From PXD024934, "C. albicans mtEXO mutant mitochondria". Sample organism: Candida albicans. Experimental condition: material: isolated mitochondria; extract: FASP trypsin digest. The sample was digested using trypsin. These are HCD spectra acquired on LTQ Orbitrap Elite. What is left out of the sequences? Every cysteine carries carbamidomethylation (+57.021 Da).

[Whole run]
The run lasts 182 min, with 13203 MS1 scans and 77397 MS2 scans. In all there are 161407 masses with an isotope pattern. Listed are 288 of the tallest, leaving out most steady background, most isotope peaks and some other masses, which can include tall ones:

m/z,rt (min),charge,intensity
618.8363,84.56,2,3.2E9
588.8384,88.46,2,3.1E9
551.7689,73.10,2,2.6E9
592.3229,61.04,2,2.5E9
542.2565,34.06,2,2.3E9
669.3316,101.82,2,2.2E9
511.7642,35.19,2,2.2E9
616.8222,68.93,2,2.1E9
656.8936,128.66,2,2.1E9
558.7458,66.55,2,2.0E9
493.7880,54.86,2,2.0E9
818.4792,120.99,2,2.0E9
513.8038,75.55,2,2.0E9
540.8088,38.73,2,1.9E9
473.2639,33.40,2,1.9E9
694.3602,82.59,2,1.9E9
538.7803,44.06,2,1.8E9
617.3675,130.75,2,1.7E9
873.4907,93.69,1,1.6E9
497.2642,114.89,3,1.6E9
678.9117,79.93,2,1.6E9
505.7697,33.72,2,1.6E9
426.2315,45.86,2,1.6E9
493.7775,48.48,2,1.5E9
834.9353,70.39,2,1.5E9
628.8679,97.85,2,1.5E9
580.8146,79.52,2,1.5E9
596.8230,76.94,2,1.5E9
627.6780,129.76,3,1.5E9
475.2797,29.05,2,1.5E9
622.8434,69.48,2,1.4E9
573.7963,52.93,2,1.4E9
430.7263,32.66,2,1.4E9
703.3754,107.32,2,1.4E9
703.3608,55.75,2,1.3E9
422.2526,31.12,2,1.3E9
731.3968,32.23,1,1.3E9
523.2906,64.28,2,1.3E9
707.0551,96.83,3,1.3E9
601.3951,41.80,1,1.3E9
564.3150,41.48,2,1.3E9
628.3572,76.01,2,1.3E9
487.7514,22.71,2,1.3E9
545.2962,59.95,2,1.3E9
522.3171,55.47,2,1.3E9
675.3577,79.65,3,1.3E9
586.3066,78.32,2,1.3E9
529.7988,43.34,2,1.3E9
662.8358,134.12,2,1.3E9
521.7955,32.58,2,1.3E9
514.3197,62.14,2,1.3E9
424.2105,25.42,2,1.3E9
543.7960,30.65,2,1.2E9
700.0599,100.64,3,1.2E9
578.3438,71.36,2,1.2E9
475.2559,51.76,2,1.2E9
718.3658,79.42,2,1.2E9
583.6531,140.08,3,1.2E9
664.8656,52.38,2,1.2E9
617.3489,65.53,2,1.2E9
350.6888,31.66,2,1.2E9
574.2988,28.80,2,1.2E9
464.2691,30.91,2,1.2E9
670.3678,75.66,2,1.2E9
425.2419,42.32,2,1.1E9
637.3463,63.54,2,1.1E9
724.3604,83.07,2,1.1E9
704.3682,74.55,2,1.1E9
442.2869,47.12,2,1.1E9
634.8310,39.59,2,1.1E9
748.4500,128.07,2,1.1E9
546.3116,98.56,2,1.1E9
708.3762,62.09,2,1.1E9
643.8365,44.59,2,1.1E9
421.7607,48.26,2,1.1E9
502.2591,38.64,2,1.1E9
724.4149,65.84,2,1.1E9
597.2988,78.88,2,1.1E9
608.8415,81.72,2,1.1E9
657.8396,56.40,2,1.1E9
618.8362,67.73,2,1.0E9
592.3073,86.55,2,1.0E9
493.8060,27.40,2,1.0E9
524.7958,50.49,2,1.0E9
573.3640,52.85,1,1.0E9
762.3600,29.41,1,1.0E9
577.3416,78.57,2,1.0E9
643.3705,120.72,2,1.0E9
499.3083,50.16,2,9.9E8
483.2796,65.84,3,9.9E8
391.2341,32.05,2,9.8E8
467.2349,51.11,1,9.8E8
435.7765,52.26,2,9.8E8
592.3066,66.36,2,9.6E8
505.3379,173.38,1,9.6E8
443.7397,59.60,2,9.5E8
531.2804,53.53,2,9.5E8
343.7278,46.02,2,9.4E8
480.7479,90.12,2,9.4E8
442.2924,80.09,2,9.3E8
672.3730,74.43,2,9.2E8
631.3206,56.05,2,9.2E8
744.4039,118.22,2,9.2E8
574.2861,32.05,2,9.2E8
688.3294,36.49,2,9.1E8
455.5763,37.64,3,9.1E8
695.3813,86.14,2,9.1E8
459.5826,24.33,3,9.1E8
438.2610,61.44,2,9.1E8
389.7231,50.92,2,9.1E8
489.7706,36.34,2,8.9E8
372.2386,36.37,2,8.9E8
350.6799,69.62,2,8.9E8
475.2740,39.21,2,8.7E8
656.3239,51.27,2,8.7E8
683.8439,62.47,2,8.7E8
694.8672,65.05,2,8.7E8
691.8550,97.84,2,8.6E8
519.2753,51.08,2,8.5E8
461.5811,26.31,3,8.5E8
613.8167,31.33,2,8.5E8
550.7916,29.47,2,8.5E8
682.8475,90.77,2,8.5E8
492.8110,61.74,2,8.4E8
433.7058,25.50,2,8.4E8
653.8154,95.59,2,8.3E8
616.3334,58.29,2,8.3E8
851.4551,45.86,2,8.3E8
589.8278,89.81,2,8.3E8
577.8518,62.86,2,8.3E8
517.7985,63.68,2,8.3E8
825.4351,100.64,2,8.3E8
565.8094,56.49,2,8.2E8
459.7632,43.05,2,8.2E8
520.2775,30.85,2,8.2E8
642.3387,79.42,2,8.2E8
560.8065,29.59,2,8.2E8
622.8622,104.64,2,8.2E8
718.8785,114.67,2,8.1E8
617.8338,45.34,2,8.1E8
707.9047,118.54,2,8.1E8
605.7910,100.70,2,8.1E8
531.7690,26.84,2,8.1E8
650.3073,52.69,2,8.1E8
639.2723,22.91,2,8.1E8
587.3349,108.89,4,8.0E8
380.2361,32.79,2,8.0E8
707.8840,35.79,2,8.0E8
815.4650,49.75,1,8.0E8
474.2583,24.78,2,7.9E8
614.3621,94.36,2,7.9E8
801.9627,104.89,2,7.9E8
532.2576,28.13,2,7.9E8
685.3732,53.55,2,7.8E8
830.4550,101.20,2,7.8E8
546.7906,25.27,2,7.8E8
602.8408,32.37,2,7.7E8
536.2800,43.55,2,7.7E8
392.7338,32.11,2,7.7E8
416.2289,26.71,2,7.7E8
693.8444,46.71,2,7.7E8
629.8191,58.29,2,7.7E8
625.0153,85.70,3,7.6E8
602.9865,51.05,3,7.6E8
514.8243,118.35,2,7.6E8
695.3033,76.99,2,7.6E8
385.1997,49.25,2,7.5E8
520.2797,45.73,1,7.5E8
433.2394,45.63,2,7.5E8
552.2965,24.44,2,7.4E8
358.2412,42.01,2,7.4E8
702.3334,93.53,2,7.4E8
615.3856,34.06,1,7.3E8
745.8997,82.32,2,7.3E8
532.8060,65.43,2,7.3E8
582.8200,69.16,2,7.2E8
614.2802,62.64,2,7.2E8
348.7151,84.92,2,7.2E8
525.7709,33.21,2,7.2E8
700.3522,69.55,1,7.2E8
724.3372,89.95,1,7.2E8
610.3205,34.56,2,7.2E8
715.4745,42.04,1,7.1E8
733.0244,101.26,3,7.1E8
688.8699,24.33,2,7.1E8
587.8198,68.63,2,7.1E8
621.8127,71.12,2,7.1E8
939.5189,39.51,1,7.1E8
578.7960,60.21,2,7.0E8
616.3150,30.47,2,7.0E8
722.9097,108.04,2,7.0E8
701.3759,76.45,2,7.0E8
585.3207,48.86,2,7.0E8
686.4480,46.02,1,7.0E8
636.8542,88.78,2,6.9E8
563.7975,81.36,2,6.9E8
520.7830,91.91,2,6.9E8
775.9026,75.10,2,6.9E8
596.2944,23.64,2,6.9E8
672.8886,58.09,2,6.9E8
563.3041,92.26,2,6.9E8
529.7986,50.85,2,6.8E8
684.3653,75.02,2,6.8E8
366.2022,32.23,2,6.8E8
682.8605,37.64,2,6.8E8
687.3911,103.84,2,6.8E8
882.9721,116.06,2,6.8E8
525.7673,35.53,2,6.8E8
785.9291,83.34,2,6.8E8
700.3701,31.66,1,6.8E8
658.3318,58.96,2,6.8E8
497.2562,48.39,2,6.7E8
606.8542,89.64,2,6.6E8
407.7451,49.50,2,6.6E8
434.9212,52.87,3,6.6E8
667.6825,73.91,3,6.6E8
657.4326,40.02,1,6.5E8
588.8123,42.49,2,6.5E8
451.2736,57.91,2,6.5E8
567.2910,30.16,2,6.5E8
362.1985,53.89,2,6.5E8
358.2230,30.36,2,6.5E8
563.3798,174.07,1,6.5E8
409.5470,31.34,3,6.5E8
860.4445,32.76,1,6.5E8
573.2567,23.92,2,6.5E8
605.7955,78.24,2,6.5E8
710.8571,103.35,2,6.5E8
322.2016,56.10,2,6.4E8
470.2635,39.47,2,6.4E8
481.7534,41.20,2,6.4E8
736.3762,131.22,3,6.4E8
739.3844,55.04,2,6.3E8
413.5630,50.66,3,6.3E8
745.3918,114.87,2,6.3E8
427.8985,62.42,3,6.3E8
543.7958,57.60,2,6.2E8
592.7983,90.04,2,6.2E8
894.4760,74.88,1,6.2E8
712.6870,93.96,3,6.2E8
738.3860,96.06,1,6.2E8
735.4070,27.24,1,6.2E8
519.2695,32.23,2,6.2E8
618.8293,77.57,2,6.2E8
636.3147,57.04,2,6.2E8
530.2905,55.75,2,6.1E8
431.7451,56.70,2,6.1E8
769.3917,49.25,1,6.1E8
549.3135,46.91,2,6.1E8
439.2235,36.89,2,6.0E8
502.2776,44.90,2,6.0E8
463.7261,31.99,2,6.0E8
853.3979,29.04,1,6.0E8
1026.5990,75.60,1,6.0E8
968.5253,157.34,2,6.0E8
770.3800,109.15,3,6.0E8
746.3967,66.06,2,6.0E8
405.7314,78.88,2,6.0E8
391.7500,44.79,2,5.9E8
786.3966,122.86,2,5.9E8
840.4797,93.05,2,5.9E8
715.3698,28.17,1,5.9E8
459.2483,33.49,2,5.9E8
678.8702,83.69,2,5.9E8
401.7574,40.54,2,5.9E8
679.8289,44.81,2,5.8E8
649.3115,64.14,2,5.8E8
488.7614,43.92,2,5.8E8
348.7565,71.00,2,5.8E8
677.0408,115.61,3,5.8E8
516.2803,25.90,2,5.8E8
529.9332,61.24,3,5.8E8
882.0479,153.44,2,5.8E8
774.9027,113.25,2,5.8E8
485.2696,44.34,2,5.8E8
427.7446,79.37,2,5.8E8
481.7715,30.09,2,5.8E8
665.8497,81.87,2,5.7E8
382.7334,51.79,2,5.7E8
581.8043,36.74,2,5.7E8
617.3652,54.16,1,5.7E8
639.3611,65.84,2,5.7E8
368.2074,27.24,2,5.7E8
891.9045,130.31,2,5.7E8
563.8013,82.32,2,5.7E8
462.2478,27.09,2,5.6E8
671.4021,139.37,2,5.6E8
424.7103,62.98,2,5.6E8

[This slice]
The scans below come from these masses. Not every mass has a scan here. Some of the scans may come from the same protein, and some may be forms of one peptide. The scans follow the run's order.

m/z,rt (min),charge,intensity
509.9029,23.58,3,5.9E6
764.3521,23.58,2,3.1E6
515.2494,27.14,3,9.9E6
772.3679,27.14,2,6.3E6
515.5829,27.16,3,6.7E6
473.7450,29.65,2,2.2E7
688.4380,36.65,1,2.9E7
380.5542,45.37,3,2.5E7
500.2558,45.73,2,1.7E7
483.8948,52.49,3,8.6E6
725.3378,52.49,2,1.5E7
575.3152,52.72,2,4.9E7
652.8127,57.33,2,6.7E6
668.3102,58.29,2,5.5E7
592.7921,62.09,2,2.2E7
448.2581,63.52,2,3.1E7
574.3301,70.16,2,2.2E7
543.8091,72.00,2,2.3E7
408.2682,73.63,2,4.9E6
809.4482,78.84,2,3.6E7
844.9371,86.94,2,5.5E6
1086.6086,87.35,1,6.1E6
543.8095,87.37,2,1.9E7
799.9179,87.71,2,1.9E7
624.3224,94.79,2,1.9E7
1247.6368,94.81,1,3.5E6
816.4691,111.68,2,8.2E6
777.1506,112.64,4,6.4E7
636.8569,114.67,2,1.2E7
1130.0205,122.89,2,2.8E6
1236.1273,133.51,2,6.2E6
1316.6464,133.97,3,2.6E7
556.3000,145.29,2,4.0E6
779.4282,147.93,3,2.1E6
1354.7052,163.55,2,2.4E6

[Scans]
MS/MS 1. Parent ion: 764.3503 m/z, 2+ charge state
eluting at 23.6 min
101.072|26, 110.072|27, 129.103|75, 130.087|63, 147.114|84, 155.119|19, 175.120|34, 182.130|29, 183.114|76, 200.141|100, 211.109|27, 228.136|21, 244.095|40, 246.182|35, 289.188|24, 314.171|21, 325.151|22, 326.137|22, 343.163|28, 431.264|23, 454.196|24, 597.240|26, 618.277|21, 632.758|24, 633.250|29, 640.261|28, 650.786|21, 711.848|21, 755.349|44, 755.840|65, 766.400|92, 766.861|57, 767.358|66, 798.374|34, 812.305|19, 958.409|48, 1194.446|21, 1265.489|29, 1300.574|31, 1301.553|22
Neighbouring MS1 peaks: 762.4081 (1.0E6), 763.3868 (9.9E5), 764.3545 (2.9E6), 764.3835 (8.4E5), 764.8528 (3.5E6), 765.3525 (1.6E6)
Assignments: 147.11 [y1 +K], 246.18 [y2 +V], 431.26 [y4 +NA], 798.37 [y7 +HDD], 958.41 [y8 +C], 1300.57 [y11 +DQV], 650.79 [y11^2], 228.14 [b2 +QV], 343.16 [b3 +D], 129.10 [y1-18], 130.09 [y1-17], 211.11 [b2-17], 325.15 [b3-18], 326.14 [b3-17], 454.20 [b4-17], 1194.45 [b10-17], 597.24 [b10-18^2], 1265.49 [b11-17], 632.76 [b11-18^2], 633.25 [b11-17^2], 101.07 [a1], 200.14 [a2], 755.35 [precursor-18^2], 755.84 [precursor-17^2], 244.10 [int. DQ], 110.07 [H immonium]
Top candidate: QVDQVCHDDNAVK (prob. 0.99)
Protein: Methylenetetrahydrofolate reductase (NAD(P)H) (CAALFM_C210460CA, Q5A5S8)

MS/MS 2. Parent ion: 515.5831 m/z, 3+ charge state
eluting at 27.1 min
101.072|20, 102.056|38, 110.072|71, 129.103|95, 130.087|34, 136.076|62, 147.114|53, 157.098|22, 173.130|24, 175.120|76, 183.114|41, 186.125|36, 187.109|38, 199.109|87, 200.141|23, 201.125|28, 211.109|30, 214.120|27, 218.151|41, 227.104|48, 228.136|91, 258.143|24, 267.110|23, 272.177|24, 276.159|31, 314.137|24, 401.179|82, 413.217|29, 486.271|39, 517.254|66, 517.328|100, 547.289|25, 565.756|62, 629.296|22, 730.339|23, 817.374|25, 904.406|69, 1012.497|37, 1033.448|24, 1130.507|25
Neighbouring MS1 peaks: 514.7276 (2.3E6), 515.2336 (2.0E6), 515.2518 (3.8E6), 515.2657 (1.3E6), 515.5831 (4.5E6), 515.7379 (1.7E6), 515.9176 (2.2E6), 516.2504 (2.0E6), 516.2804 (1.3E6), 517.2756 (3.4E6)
Assignments: 147.11 [y1 +K], 276.16 [y2 +E], 413.22 [y3 +H], 629.30 [y5 +SE], 730.34 [y6 +T], 817.37 [y7 +S], 904.41 [y8 +S], 1033.45 [y9 +E], 1130.51 [y10 +P], 565.76 [y10^2], 228.14 [b2 +LN], 129.10 [y1-18], 130.09 [y1-17], 258.14 [y2-18], 211.11 [b2-17], 200.14 [a2], 314.14 [int. SPE], 102.06 [E immonium], 110.07 [H immonium]
Top candidate: LNVSPESSTSEHEK selected as M+1 (prob. 0.99)
Protein: Signal recognition particle subunit SRP72 (CAALFM_C602470WA, A0A1D8PPX2)

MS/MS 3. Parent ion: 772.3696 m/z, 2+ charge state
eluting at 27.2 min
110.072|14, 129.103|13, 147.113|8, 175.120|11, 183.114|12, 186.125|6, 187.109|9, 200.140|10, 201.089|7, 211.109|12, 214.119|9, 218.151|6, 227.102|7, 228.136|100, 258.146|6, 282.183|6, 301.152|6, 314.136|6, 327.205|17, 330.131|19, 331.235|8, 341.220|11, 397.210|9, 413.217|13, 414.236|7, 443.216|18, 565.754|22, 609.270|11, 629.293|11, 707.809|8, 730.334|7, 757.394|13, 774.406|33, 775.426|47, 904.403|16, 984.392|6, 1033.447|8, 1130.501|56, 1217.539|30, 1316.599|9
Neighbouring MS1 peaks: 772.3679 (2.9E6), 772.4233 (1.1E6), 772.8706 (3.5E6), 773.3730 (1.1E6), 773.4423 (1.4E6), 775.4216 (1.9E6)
Assignments: 147.11 [y1 +K], 413.22 [y3 +HE], 629.29 [y5 +SE], 730.33 [y6 +T], 904.40 [y8 +SS], 1033.45 [y9 +E], 1130.50 [y10 +P], 565.75 [y10^2], 1217.54 [y11 +S], 609.27 [y11^2], 1316.60 [y12 +V], 228.14 [b2 +LN], 327.21 [b3 +V], 414.24 [b4 +S], 129.10 [y1-18], 258.15 [y2-18], 211.11 [b2-17], 397.21 [b4-17], 200.14 [a2], 186.13 [int. NV-28], 187.11 [int. VS], 214.12 [int. NV], 227.10 [int. PE], 301.15 [int. NVS], 314.14 [int. SPE], 110.07 [H immonium]
Top candidate: LNVSPESSTSEHEK (prob. 0.99)
Protein: Signal recognition particle subunit SRP72 (CAALFM_C602470WA, A0A1D8PPX2)

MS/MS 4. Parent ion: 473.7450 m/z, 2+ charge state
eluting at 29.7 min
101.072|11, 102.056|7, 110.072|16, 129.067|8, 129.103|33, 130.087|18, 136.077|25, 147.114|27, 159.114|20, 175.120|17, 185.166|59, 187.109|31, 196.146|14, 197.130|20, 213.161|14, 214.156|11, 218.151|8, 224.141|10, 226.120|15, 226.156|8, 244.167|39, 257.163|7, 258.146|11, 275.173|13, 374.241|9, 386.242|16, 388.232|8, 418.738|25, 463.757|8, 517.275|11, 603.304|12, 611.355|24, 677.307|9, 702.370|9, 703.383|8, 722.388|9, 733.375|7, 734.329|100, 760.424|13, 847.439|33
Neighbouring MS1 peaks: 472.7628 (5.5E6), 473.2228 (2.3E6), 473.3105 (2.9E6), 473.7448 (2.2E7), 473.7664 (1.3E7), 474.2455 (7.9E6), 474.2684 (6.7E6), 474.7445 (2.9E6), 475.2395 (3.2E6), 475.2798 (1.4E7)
Assignments: 175.12 [y1 +R], 388.23 [y3 +VN], 517.28 [y4 +E], 677.31 [y5 +C], 734.33 [y6 +G], 213.16 [b2 +VL], 185.17 [a2], 102.06 [E immonium]
Top candidate: VLGCEVNR (prob. 0.99)
Protein: Trehalose-phosphatase (TPS2, Q5AI14)

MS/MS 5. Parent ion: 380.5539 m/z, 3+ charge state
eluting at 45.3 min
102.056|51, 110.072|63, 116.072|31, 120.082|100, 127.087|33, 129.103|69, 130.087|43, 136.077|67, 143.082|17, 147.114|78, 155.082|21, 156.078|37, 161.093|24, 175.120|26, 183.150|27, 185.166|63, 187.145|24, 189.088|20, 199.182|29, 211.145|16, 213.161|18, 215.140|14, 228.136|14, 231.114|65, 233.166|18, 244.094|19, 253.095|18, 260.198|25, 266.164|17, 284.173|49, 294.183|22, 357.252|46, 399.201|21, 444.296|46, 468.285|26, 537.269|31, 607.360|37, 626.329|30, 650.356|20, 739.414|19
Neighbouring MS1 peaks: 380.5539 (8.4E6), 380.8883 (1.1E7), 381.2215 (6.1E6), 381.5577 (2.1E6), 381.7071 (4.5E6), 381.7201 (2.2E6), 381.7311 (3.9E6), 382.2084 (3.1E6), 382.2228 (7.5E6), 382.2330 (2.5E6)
Assignments: 147.11 [y1 +K], 284.17 [y2 +H], 399.20 [y3 +D], 626.33 [y5 +NI], 739.41 [y6 +L], 213.16 [b2 +VL], 129.10 [y1-18], 130.09 [y1-17], 266.16 [y2-18], 185.17 [a2], 110.07 [H immonium]
Top candidate: VLSTLNIDHK (prob. 0.99)
Protein: Signal recognition particle subunit SRP72 (CAALFM_C602470WA, A0A1D8PPX2)

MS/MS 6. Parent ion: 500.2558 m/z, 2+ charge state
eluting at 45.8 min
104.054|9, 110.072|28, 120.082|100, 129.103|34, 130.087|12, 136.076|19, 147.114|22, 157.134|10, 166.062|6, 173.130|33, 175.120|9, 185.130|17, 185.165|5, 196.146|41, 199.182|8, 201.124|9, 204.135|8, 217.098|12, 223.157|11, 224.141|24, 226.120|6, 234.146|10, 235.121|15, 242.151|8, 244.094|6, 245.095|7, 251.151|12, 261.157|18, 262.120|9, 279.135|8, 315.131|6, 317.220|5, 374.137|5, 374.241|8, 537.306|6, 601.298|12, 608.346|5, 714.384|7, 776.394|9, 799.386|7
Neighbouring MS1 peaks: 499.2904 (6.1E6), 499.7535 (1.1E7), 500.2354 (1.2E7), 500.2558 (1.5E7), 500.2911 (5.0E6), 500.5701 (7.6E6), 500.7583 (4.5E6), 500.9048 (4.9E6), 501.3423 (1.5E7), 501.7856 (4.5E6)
Assignments: 147.11 [y1 +K], 261.16 [y2 +N], 374.24 [y3 +L], 537.31 [y4 +Y], 608.35 [y5 +A], 262.12 [b2 +FN], 129.10 [y1-18], 130.09 [y1-17], 245.10 [b2-17], 374.14 [b3-17], 315.13 [int. NEA], 120.08 [F immonium], 136.08 [Y immonium]
Top candidate: FNEAYLNK selected as M+1 (prob. 0.99)
Protein: Trehalose-phosphatase (TPS2, Q5AI14)

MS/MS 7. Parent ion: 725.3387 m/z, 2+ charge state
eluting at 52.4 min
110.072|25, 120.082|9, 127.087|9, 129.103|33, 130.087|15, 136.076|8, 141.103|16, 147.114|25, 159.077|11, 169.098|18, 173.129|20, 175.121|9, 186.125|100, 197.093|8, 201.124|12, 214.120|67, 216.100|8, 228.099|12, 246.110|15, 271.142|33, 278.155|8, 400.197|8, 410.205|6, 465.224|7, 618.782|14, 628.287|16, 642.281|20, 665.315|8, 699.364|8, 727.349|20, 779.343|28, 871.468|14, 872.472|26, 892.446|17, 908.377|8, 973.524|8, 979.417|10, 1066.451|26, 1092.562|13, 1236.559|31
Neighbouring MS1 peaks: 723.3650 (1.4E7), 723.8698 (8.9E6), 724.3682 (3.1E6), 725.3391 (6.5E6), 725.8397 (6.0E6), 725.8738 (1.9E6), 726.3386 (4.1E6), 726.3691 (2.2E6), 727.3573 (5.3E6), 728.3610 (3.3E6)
Assignments: 147.11 [y1 +K], 278.16 [y2 +M], 642.28 [y5 +GCF], 779.34 [y6 +H], 908.38 [y7 +E], 979.42 [y8 +A], 1066.45 [y9 +S], 1236.56 [y11 +GL], 618.78 [y11^2], 214.12 [b2 +NV], 271.14 [b3 +G], 129.10 [y1-18], 130.09 [y1-17], 197.09 [b2-17], 186.13 [a2], 173.13 [int. LS-28], 201.12 [int. LS], 110.07 [H immonium], 120.08 [F immonium]
Top candidate: NVGLSAEHGCFMK (prob. 0.99)
Protein: Trehalose-phosphatase (TPS2, Q5AI14)
Probably mixed in: TGSISIINSSGEASK (2+), giving 159.08 [b2], 246.11 [b3], 665.32 [y7], 892.45 [y9], 1092.56 [y11]

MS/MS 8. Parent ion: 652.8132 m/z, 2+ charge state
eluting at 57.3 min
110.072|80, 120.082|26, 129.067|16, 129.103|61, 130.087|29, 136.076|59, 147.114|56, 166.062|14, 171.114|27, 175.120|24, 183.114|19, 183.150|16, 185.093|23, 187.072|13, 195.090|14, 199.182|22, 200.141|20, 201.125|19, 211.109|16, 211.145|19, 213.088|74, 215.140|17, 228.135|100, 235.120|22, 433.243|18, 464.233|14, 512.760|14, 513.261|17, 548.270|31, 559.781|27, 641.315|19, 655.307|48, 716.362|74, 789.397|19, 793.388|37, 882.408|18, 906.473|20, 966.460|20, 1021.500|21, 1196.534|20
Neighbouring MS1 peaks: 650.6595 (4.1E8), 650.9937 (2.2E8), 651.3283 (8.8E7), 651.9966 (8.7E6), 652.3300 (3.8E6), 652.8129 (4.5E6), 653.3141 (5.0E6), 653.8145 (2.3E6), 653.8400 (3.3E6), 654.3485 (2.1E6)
Assignments: 147.11 [y1 +K], 793.39 [y7], 906.47 [y8 +L], 1021.50 [y9 +D], 559.78 [y10^2 +P], 187.07 [b2 +AD], 129.10 [y1-18], 130.09 [y1-17], 120.08 [F immonium]
Top candidate: ADPDLGNFQAEK (prob. 0.90)
Protein: Trehalose-phosphatase (TPS2, Q5AI14)

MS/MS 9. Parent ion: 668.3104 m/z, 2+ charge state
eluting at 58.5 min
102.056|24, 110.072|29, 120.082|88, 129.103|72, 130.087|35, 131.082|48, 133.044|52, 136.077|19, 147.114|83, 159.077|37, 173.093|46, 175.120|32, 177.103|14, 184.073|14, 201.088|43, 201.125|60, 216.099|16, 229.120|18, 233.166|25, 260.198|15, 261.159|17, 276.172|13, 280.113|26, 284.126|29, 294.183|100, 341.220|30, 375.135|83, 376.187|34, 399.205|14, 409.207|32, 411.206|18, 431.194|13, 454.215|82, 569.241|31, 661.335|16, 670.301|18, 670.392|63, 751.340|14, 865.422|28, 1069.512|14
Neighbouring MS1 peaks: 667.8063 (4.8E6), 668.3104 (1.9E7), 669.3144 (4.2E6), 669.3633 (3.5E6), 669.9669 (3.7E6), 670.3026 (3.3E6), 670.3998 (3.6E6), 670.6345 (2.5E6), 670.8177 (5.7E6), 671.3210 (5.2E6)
Assignments: 147.11 [y1 +K], 661.34 [y5], 201.09 [b2 +AE], 129.10 [y1-18], 130.09 [y1-17], 284.13 [b3-18], 173.09 [a2], 102.06 [E immonium], 110.07 [H immonium], 136.08 [Y immonium]
Top candidate: AETDAWHDYVK selected as M+1 (prob. 0.45)
Protein: Trehalose-phosphatase (TPS2, Q5AI14), if the peptide is right

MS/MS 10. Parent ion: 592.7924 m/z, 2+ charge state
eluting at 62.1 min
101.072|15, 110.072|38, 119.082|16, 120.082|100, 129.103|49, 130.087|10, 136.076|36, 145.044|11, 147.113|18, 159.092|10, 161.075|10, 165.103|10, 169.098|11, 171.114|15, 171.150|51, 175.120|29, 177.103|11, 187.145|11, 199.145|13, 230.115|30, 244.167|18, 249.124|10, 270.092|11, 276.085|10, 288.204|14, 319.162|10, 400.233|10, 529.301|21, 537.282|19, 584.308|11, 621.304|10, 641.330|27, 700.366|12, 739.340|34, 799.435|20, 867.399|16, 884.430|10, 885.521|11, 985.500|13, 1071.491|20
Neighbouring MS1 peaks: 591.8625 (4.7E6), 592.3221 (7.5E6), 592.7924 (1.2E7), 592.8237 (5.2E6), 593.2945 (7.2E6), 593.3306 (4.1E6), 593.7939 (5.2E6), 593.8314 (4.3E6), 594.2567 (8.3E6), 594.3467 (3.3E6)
Assignments: 175.12 [y1 +R], 537.28 [y4 +SFQ], 739.34 [y6 +SD], 867.40 [y7 +Q], 1071.49 [y9 +GF], 171.11 [b2 +IG], 101.07 [Q immonium], 120.08 [F immonium]
Top candidate: IGFQSDSFQR (prob. 0.99)
Protein: Trehalose-phosphatase (TPS2, Q5AI14)
Probably mixed in: VVDGLGNPIDGK (2+), giving 147.11 [y1], 199.15 [b2], 319.16 [y3], 529.30 [y5], 700.37 [y7], 985.50 [y10]

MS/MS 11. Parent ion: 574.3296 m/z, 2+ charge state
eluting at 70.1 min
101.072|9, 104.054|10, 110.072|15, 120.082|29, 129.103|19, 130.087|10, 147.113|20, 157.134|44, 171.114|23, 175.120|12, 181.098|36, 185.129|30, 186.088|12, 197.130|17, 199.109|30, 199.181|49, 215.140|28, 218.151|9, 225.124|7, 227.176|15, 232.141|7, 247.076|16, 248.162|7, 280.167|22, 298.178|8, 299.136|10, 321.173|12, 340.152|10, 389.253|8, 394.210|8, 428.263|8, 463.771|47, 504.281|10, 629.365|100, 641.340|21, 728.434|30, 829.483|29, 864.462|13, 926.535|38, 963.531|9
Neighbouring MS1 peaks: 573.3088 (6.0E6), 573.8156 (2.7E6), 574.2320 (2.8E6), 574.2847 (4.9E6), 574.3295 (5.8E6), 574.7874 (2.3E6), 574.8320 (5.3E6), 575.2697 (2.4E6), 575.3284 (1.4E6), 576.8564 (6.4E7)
Assignments: 147.11 [y1 +K], 864.46 [y7], 963.53 [y8 +V], 185.13 [b2 +AI], 129.10 [y1-18], 130.09 [y1-17], 157.13 [a2], 101.07 [Q immonium], 120.08 [F immonium]
Top candidate: AIVSQLNFQK (prob. 0.90)
Protein: Signal recognition particle subunit SRP72 (CAALFM_C602470WA, A0A1D8PPX2)

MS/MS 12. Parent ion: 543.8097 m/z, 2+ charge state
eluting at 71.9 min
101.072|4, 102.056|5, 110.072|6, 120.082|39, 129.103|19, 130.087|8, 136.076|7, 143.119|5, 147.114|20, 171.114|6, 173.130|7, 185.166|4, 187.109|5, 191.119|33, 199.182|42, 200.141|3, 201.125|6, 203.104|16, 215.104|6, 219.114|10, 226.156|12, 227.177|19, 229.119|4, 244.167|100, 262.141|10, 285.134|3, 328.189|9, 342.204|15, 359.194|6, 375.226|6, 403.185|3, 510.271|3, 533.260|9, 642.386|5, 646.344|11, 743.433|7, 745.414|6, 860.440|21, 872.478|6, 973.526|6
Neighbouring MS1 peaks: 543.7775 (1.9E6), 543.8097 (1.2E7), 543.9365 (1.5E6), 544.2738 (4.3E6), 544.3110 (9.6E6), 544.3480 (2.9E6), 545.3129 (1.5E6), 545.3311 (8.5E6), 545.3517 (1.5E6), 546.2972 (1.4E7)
Assignments: 147.11 [y1 +K], 244.17 [y2 +P], 359.19 [y3 +D], 533.26 [y5 +SS], 646.34 [y6 +L], 745.41 [y7 +V], 860.44 [y8 +D], 973.53 [y9 +L], 227.18 [b2 +IL], 342.20 [b3 +D], 129.10 [y1-18], 130.09 [y1-17], 226.16 [y2-18], 199.18 [a2], 173.13 [int. LS-28], 187.11 [int. DV-28], 201.13 [int. LS], 215.10 [int. DV], 229.12 [int. LD], 328.19 [int. LDV], 403.19 [int. LSSD]
Top candidate: ILDVLSSDPK (prob. 0.99)
Protein: Trehalose-phosphatase (TPS2, Q5AI14)

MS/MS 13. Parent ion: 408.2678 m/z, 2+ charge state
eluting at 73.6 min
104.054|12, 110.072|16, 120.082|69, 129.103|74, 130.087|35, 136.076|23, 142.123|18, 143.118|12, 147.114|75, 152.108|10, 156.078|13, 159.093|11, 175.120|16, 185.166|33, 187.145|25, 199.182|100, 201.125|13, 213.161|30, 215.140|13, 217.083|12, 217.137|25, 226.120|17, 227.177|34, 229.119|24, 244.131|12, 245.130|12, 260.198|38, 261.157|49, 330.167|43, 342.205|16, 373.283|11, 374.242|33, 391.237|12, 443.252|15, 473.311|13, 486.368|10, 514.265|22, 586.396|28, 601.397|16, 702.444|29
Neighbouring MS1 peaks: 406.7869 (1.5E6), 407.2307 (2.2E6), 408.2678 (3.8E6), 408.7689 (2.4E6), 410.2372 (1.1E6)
Assignments: 147.11 [y1 +K], 260.20 [y2 +L], 373.28 [y3 +L], 486.37 [y4 +L], 601.40 [y5 +D], 702.44 [y6 +T], 215.14 [b2 +LT], 330.17 [b3 +D], 443.25 [b4 +L], 129.10 [y1-18], 130.09 [y1-17], 187.15 [a2], 342.21 [int. DLL]
Top candidate: LTDLLLK (prob. 0.98)
Protein: Signal recognition particle subunit SRP72 (CAALFM_C602470WA, A0A1D8PPX2)

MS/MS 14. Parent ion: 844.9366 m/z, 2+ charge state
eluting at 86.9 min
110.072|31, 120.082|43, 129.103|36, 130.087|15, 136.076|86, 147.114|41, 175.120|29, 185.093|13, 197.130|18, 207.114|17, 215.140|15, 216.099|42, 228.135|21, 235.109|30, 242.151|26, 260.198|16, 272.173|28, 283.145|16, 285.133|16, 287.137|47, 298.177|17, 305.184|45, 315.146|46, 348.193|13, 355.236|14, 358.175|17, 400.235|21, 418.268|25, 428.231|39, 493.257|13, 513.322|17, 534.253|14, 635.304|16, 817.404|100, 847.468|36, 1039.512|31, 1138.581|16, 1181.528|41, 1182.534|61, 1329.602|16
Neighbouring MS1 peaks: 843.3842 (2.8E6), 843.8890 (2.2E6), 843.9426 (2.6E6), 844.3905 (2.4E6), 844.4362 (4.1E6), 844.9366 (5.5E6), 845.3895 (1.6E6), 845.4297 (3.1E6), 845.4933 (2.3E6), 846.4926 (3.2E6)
Assignments: 147.11 [y1 +K], 348.19 [y3 +SN], 534.25 [y5 +GE], 635.30 [y6 +T], 1039.51 [y9 +YQL], 1138.58 [y10 +V], 215.14 [b2 +LT], 129.10 [y1-18], 130.09 [y1-17], 197.13 [b2-18], 298.18 [b3-18], 136.08 [Y immonium]
Top candidate: LTTAYVYQLTGESNK selected as M+1 (prob. 0.99)
Protein: Signal recognition particle subunit SRP72 (CAALFM_C602470WA, A0A1D8PPX2)

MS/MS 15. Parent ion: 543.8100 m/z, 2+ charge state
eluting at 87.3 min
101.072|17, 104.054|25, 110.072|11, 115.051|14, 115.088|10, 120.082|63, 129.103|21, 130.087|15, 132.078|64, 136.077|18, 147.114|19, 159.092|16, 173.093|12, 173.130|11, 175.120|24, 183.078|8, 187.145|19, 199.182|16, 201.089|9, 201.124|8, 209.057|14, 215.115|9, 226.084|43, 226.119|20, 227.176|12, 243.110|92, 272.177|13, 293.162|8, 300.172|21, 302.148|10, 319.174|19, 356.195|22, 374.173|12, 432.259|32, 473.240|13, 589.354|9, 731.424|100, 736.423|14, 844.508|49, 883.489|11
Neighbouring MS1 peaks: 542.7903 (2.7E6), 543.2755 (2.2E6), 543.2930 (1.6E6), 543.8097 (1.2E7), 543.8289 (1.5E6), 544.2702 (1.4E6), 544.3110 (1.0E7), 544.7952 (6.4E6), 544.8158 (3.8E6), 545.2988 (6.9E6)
Assignments: 175.12 [y1 +R], 319.17 [y3 +SG], 432.26 [y4 +I], 731.42 [y6 +WI], 844.51 [y7 +I], 243.11 [b2 +NQ], 356.20 [b3 +I], 302.15 [y3-17], 226.08 [b2-17], 215.12 [a2], 173.13 [int. IS-28], 199.18 [int. II-28], 201.12 [int. IS], 227.18 [int. II], 272.18 [int. IW-28], 300.17 [int. IW], 101.07 [Q immonium], 159.09 [W immonium]
Top candidate: NQIWIISGR (prob. 0.99)
Protein: Trehalose-phosphatase (TPS2, Q5AI14)

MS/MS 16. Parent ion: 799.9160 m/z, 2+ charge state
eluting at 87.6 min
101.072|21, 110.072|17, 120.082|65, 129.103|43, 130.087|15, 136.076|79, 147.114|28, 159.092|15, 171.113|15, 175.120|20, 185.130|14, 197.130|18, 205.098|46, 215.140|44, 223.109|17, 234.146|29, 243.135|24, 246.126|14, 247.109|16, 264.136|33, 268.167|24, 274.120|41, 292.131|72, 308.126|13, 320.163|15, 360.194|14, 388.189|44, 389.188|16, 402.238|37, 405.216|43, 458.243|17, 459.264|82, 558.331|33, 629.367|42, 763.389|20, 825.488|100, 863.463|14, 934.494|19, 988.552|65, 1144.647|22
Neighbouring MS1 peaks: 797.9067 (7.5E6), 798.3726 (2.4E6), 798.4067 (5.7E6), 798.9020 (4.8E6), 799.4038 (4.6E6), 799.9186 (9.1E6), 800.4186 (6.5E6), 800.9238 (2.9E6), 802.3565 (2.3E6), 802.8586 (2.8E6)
Assignments: 147.11 [y1 +K], 234.15 [y2 +S], 402.24 [y4 +PA], 459.26 [y5 +G], 558.33 [y6 +V], 629.37 [y7 +A], 825.49 [y9 +PV], 988.55 [y10 +Y], 1144.65 [y12 +GV], 205.10 [b2 +FG], 292.13 [b3 +S], 129.10 [y1-18], 130.09 [y1-17], 274.12 [b3-18], 264.14 [a3], 171.11 [int. VA], 197.13 [int. PV], 268.17 [int. PVA], 308.13 [int. GSY], 320.16 [int. YGV], 360.19 [int. VYP], 120.08 [F immonium], 136.08 [Y immonium]
Top candidate: FGSYGVYPVAVGPASK (prob. 0.99)
Protein: Trehalose-phosphatase (TPS2, Q5AI14)

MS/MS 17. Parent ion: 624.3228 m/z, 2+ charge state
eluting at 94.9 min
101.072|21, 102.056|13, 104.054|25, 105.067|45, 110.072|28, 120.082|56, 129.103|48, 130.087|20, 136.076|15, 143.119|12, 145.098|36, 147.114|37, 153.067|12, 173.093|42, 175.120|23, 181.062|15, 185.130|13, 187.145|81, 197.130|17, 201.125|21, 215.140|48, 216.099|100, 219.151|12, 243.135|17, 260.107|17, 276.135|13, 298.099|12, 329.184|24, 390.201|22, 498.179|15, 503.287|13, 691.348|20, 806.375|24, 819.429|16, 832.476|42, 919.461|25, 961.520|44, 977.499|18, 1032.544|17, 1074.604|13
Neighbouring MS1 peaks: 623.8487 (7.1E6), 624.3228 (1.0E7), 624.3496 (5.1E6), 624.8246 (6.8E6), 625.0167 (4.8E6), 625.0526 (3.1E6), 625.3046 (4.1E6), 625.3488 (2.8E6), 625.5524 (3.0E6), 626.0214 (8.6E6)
Assignments: 147.11 [y1 +K], 390.20 [y4 +GAD], 503.29 [y5 +L], 691.35 [y7 +GM], 806.38 [y8 +D], 919.46 [y9 +L], 1032.54 [y10 +L], 216.10 [b2 +SQ], 329.18 [b3 +L], 129.10 [y1-18], 130.09 [y1-17], 101.07 [Q immonium], 104.05 [M immonium]
Top candidate: SQLLDGMLGADK (prob. 0.99)
Protein: Trehalose-phosphatase (TPS2, Q5AI14)

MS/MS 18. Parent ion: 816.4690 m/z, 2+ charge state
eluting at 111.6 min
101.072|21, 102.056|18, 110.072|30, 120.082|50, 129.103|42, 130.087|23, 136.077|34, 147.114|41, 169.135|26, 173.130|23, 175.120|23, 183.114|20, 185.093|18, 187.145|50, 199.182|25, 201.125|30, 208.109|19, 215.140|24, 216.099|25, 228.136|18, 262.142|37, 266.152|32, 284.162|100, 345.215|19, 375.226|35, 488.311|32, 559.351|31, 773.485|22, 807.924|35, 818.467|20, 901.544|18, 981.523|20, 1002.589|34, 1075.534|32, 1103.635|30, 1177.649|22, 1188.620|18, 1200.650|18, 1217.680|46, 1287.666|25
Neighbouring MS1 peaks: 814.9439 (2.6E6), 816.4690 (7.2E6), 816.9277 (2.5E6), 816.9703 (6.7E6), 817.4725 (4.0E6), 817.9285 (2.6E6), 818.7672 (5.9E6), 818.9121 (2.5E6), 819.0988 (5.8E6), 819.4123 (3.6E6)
Assignments: 147.11 [y1 +K], 262.14 [y2 +D], 375.23 [y3 +L], 488.31 [y4 +L], 559.35 [y5 +A], 773.49 [y7 +TL], 901.54 [y8 +Q], 1002.59 [y9 +T], 1103.64 [y10 +T], 1217.68 [y11 +N], 201.13 [b2 +LS], 129.10 [y1-18], 130.09 [y1-17], 1200.65 [y11-17], 183.11 [b2-18], 284.16 [b3-18], 173.13 [a2], 187.15 [int. TL-28], 215.14 [int. TL], 216.10 [int. NT], 228.14 [int. LN], 101.07 [Q immonium]
Top candidate: LSTLNTTQTLALLDK (prob. 0.99)
Protein: Signal recognition particle subunit SRP72 (CAALFM_C602470WA, A0A1D8PPX2)

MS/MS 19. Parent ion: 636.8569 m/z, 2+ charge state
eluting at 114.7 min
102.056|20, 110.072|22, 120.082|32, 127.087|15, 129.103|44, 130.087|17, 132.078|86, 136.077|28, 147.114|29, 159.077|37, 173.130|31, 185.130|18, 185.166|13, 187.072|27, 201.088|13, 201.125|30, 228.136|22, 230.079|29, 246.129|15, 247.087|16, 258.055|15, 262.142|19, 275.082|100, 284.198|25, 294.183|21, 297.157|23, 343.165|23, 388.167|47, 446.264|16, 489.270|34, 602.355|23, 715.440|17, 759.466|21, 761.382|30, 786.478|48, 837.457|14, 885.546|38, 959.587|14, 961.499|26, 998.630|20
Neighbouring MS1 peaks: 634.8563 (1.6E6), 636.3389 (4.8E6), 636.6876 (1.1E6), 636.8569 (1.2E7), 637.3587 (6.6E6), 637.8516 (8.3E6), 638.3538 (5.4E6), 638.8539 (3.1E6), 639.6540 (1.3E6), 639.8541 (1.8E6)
Assignments: 147.11 [y1 +K], 262.14 [y2 +D], 489.27 [y4 +NL], 602.36 [y5 +I], 715.44 [y6 +L], 786.48 [y7 +A], 885.55 [y8 +V], 998.63 [y9 +L], 275.08 [b2 +NC], 388.17 [b3 +L], 129.10 [y1-18], 130.09 [y1-17], 258.06 [b2-17], 247.09 [a2], 284.20 [int. LVA], 343.17 [int. NLD]
Top candidate: NCLVALINLDK (prob. 0.99)
Protein: Signal recognition particle subunit SRP72 (CAALFM_C602470WA, A0A1D8PPX2)

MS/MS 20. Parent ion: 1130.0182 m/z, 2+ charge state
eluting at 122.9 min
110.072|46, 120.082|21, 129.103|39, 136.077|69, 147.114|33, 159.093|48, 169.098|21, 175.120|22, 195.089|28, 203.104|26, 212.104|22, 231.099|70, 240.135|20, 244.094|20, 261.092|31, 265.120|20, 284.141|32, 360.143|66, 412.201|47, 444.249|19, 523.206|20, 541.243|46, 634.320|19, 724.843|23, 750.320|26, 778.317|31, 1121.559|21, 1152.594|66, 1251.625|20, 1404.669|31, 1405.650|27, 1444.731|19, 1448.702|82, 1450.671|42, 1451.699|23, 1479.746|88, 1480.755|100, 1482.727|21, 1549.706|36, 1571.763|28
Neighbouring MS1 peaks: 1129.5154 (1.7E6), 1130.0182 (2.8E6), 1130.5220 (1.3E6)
Assignments: 147.11 [y1 +K], 1448.70 [y13], 724.84 [y13^2], 231.10 [b2 +TE], 360.14 [b3 +E], 523.21 [b4 +Y], 129.10 [y1-18], 203.10 [a2], 120.08 [F immonium], 136.08 [Y immonium], 159.09 [W immonium]
Top candidate: TEEYWTPNCDFNGAVDLVK selected as M+1 (prob. 0.75)
Protein: Methylenetetrahydrofolate reductase (NAD(P)H) (CAALFM_C210460CA, Q5A5S8), if the peptide is right

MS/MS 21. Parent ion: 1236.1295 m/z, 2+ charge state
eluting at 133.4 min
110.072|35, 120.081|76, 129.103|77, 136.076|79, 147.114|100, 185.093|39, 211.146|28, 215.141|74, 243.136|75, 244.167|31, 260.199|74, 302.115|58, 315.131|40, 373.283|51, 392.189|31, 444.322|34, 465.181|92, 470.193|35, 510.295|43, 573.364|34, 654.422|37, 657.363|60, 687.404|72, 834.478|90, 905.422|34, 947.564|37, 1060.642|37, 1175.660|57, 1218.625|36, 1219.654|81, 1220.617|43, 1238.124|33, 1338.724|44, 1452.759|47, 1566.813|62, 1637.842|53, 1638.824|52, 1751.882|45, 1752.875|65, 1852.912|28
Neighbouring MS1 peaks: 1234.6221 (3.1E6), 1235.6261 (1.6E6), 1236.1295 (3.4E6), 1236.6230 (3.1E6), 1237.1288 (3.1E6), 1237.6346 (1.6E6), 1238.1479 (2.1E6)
Assignments: 147.11 [y1 +K], 260.20 [y2 +I], 373.28 [y3 +L], 444.32 [y4 +A], 573.36 [y5 +E], 687.40 [y6 +N], 834.48 [y7 +F], 947.56 [y8 +L], 1060.64 [y9 +L], 1175.66 [y10 +D], 1338.72 [y11 +Y], 1452.76 [y12 +N], 1566.81 [y13 +N], 1637.84 [y14 +A], 1751.88 [y15 +N], 1852.91 [y16 +T], 243.14 [b2 +IE], 905.42 [b9], 129.10 [y1-18], 215.14 [a2], 315.13 [int. NEA], 120.08 [F immonium], 136.08 [Y immonium], 1752.88 [y15+i]
Top candidate: IESSTTTNANNYDLLFNEALIK (prob. 0.99)
Protein: Signal recognition particle subunit SRP72 (CAALFM_C602470WA, A0A1D8PPX2)

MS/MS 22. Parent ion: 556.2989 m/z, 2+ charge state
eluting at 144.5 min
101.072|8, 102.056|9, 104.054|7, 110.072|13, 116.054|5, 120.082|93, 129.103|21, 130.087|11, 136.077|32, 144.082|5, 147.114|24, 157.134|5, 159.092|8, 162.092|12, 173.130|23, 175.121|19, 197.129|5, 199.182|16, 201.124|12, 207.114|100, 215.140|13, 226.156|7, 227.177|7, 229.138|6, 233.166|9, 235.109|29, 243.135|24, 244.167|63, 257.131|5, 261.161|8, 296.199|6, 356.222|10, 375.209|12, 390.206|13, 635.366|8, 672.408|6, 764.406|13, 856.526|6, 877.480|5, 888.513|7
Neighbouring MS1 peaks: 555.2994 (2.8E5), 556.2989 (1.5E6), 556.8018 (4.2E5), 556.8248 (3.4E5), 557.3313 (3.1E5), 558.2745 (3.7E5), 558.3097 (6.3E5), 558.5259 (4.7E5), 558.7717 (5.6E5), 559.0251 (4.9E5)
Assignments: 147.11 [y1 +K], 244.17 [y2 +P], 375.21 [y3 +M], 635.37 [y5 +LF], 764.41 [y6 +E], 235.11 [b2 +SF], 129.10 [y1-18], 130.09 [y1-17], 226.16 [y2-18], 207.11 [a2], 215.14 [int. IE-28], 233.17 [int. FI-28], 243.14 [int. IE], 261.16 [int. FI], 356.22 [int. IEL], 390.21 [int. FIE], 102.06 [E immonium], 104.05 [M immonium], 120.08 [F immonium]
Top candidate: SFIELFMPK (prob. 0.99)
Protein: Methylenetetrahydrofolate reductase (NAD(P)H) (CAALFM_C210460CA, Q5A5S8)

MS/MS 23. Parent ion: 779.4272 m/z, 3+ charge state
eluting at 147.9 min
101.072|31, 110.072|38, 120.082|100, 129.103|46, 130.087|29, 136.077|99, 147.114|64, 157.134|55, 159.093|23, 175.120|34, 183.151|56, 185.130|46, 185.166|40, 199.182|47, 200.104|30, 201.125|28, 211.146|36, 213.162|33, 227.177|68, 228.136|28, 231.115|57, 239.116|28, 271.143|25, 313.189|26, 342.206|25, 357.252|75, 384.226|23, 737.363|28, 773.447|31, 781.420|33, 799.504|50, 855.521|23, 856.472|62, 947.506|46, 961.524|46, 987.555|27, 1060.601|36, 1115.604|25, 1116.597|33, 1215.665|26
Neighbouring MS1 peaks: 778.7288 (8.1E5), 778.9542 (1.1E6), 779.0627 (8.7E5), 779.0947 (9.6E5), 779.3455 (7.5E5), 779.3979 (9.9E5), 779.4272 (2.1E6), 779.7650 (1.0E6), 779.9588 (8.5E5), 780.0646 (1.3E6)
Assignments: 147.11 [y1 +K], 357.25 [y3 +PI], 799.50 [y7], 129.10 [y1-18], 130.09 [y1-17], 101.07 [Q immonium], 110.07 [H immonium]
Top candidate: ASQVVHAELSGEDLVSELLPIK selected as M+2 (prob. 0.30)
Protein: Signal recognition particle subunit SRP72 (CAALFM_C602470WA, A0A1D8PPX2), if the peptide is right

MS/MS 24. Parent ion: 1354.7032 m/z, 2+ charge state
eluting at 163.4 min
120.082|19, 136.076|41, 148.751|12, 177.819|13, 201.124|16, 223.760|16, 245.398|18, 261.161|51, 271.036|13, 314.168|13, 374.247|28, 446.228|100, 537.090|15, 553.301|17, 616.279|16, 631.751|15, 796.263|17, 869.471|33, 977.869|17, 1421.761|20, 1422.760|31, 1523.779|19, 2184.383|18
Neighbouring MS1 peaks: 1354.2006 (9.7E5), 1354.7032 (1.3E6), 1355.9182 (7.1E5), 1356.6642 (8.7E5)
Assignments: 446.23 [y4], 869.47 [y9], 1421.76 [y14], 261.16 [b2 +LF], 374.25 [b3 +L], 553.30 [int. PIVQD], 120.08 [F immonium], 136.08 [Y immonium], 1422.76 [y14+i]
Top candidate: LFLFDYDGTLTPIVQDPAAAIPSDK selected as M+1 (prob. 0.55) / LFLFDYDGTLTPIVQ[Deamidated]DPAAAIPSDK (prob. 0.05)
The 1 Da shift has two readings: isotope or deamidation.
Protein: Trehalose-phosphatase (TPS2, Q5AI14), if the peptide is right

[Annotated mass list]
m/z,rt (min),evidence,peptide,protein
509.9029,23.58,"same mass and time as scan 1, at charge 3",QVDQVCHDDNAVK,Methylenetetrahydrofolate reductase (NAD(P)H) (Q5A5S8)
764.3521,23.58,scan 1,QVDQVCHDDNAVK,Methylenetetrahydrofolate reductase (NAD(P)H) (Q5A5S8)
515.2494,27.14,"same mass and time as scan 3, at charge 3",LNVSPESSTSEHEK,Signal recognition particle subunit SRP72 (A0A1D8PPX2)
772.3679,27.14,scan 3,LNVSPESSTSEHEK,Signal recognition particle subunit SRP72 (A0A1D8PPX2)
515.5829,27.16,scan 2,LNVSPESSTSEHEK selected as M+1,Signal recognition particle subunit SRP72 (A0A1D8PPX2)
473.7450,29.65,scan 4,VLGCEVNR,TPS2
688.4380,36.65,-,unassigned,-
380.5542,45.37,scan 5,VLSTLNIDHK,Signal recognition particle subunit SRP72 (A0A1D8PPX2)
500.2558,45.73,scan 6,FNEAYLNK selected as M+1,TPS2
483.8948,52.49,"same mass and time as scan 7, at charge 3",NVGLSAEHGCFMK,TPS2
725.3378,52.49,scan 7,NVGLSAEHGCFMK,TPS2
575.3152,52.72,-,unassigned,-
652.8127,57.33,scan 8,ADPDLGNFQAEK,TPS2
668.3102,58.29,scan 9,AETDAWHDYVK selected as M+1 (only a guess),"TPS2, if the peptide is right"
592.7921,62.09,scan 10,IGFQSDSFQR,TPS2
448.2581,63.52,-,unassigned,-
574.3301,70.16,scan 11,AIVSQLNFQK,Signal recognition particle subunit SRP72 (A0A1D8PPX2)
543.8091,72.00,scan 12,ILDVLSSDPK,TPS2
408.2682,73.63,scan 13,LTDLLLK,Signal recognition particle subunit SRP72 (A0A1D8PPX2)
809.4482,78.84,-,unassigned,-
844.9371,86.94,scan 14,LTTAYVYQLTGESNK selected as M+1,Signal recognition particle subunit SRP72 (A0A1D8PPX2)
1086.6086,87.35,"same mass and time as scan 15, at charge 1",NQIWIISGR,TPS2
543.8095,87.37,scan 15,NQIWIISGR,TPS2
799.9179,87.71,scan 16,FGSYGVYPVAVGPASK,TPS2
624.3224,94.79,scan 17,SQLLDGMLGADK,TPS2
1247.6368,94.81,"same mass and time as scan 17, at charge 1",SQLLDGMLGADK,TPS2
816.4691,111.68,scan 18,LSTLNTTQTLALLDK,Signal recognition particle subunit SRP72 (A0A1D8PPX2)
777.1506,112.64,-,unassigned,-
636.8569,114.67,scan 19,NCLVALINLDK,Signal recognition particle subunit SRP72 (A0A1D8PPX2)
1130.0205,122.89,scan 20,TEEYWTPNCDFNGAVDLVK selected as M+1 (uncertain),"Methylenetetrahydrofolate reductase (NAD(P)H) (Q5A5S8), if the peptide is right"
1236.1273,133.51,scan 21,IESSTTTNANNYDLLFNEALIK,Signal recognition particle subunit SRP72 (A0A1D8PPX2)
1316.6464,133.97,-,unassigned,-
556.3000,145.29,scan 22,SFIELFMPK,Methylenetetrahydrofolate reductase (NAD(P)H) (Q5A5S8)
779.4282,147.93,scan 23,ASQVVHAELSGEDLVSELLPIK selected as M+2 (only a guess),"Signal recognition particle subunit SRP72 (A0A1D8PPX2), if the peptide is right"
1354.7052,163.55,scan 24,LFLFDYDGTLTPIVQDPAAAIPSDK selected as M+1 (uncertain),"TPS2, if the peptide is right"

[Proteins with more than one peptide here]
- Scans 1 and 22: 2 peptides of Methylenetetrahydrofolate reductase (NAD(P)H) (CAALFM_C210460CA, Q5A5S8). These scans cover residues 245-257 and 509-517 of its 640 residues. Scan 20 may belong here too.
- Scans 2, 3, 5, 11, 13, 14, 18, 19 and 21: 8 peptides of Signal recognition particle subunit SRP72 (CAALFM_C602470WA, A0A1D8PPX2). These scans cover residues 12-25, 48-58, 156-165, 169-205, 228-242, 347-356 and 442-448 of its 635 residues. Scan 23 may belong here too.
- Scans 4, 6, 7, 8, 10, 12, 15, 16 and 17: 9 peptides of Trehalose-phosphatase (TPS2, Q5AI14). These scans cover residues 183-190, 245-266, 275-282, 583-601, 614-626, 678-689 and 792-807 of its 888 residues. Scans 9 and 24 may belong here too.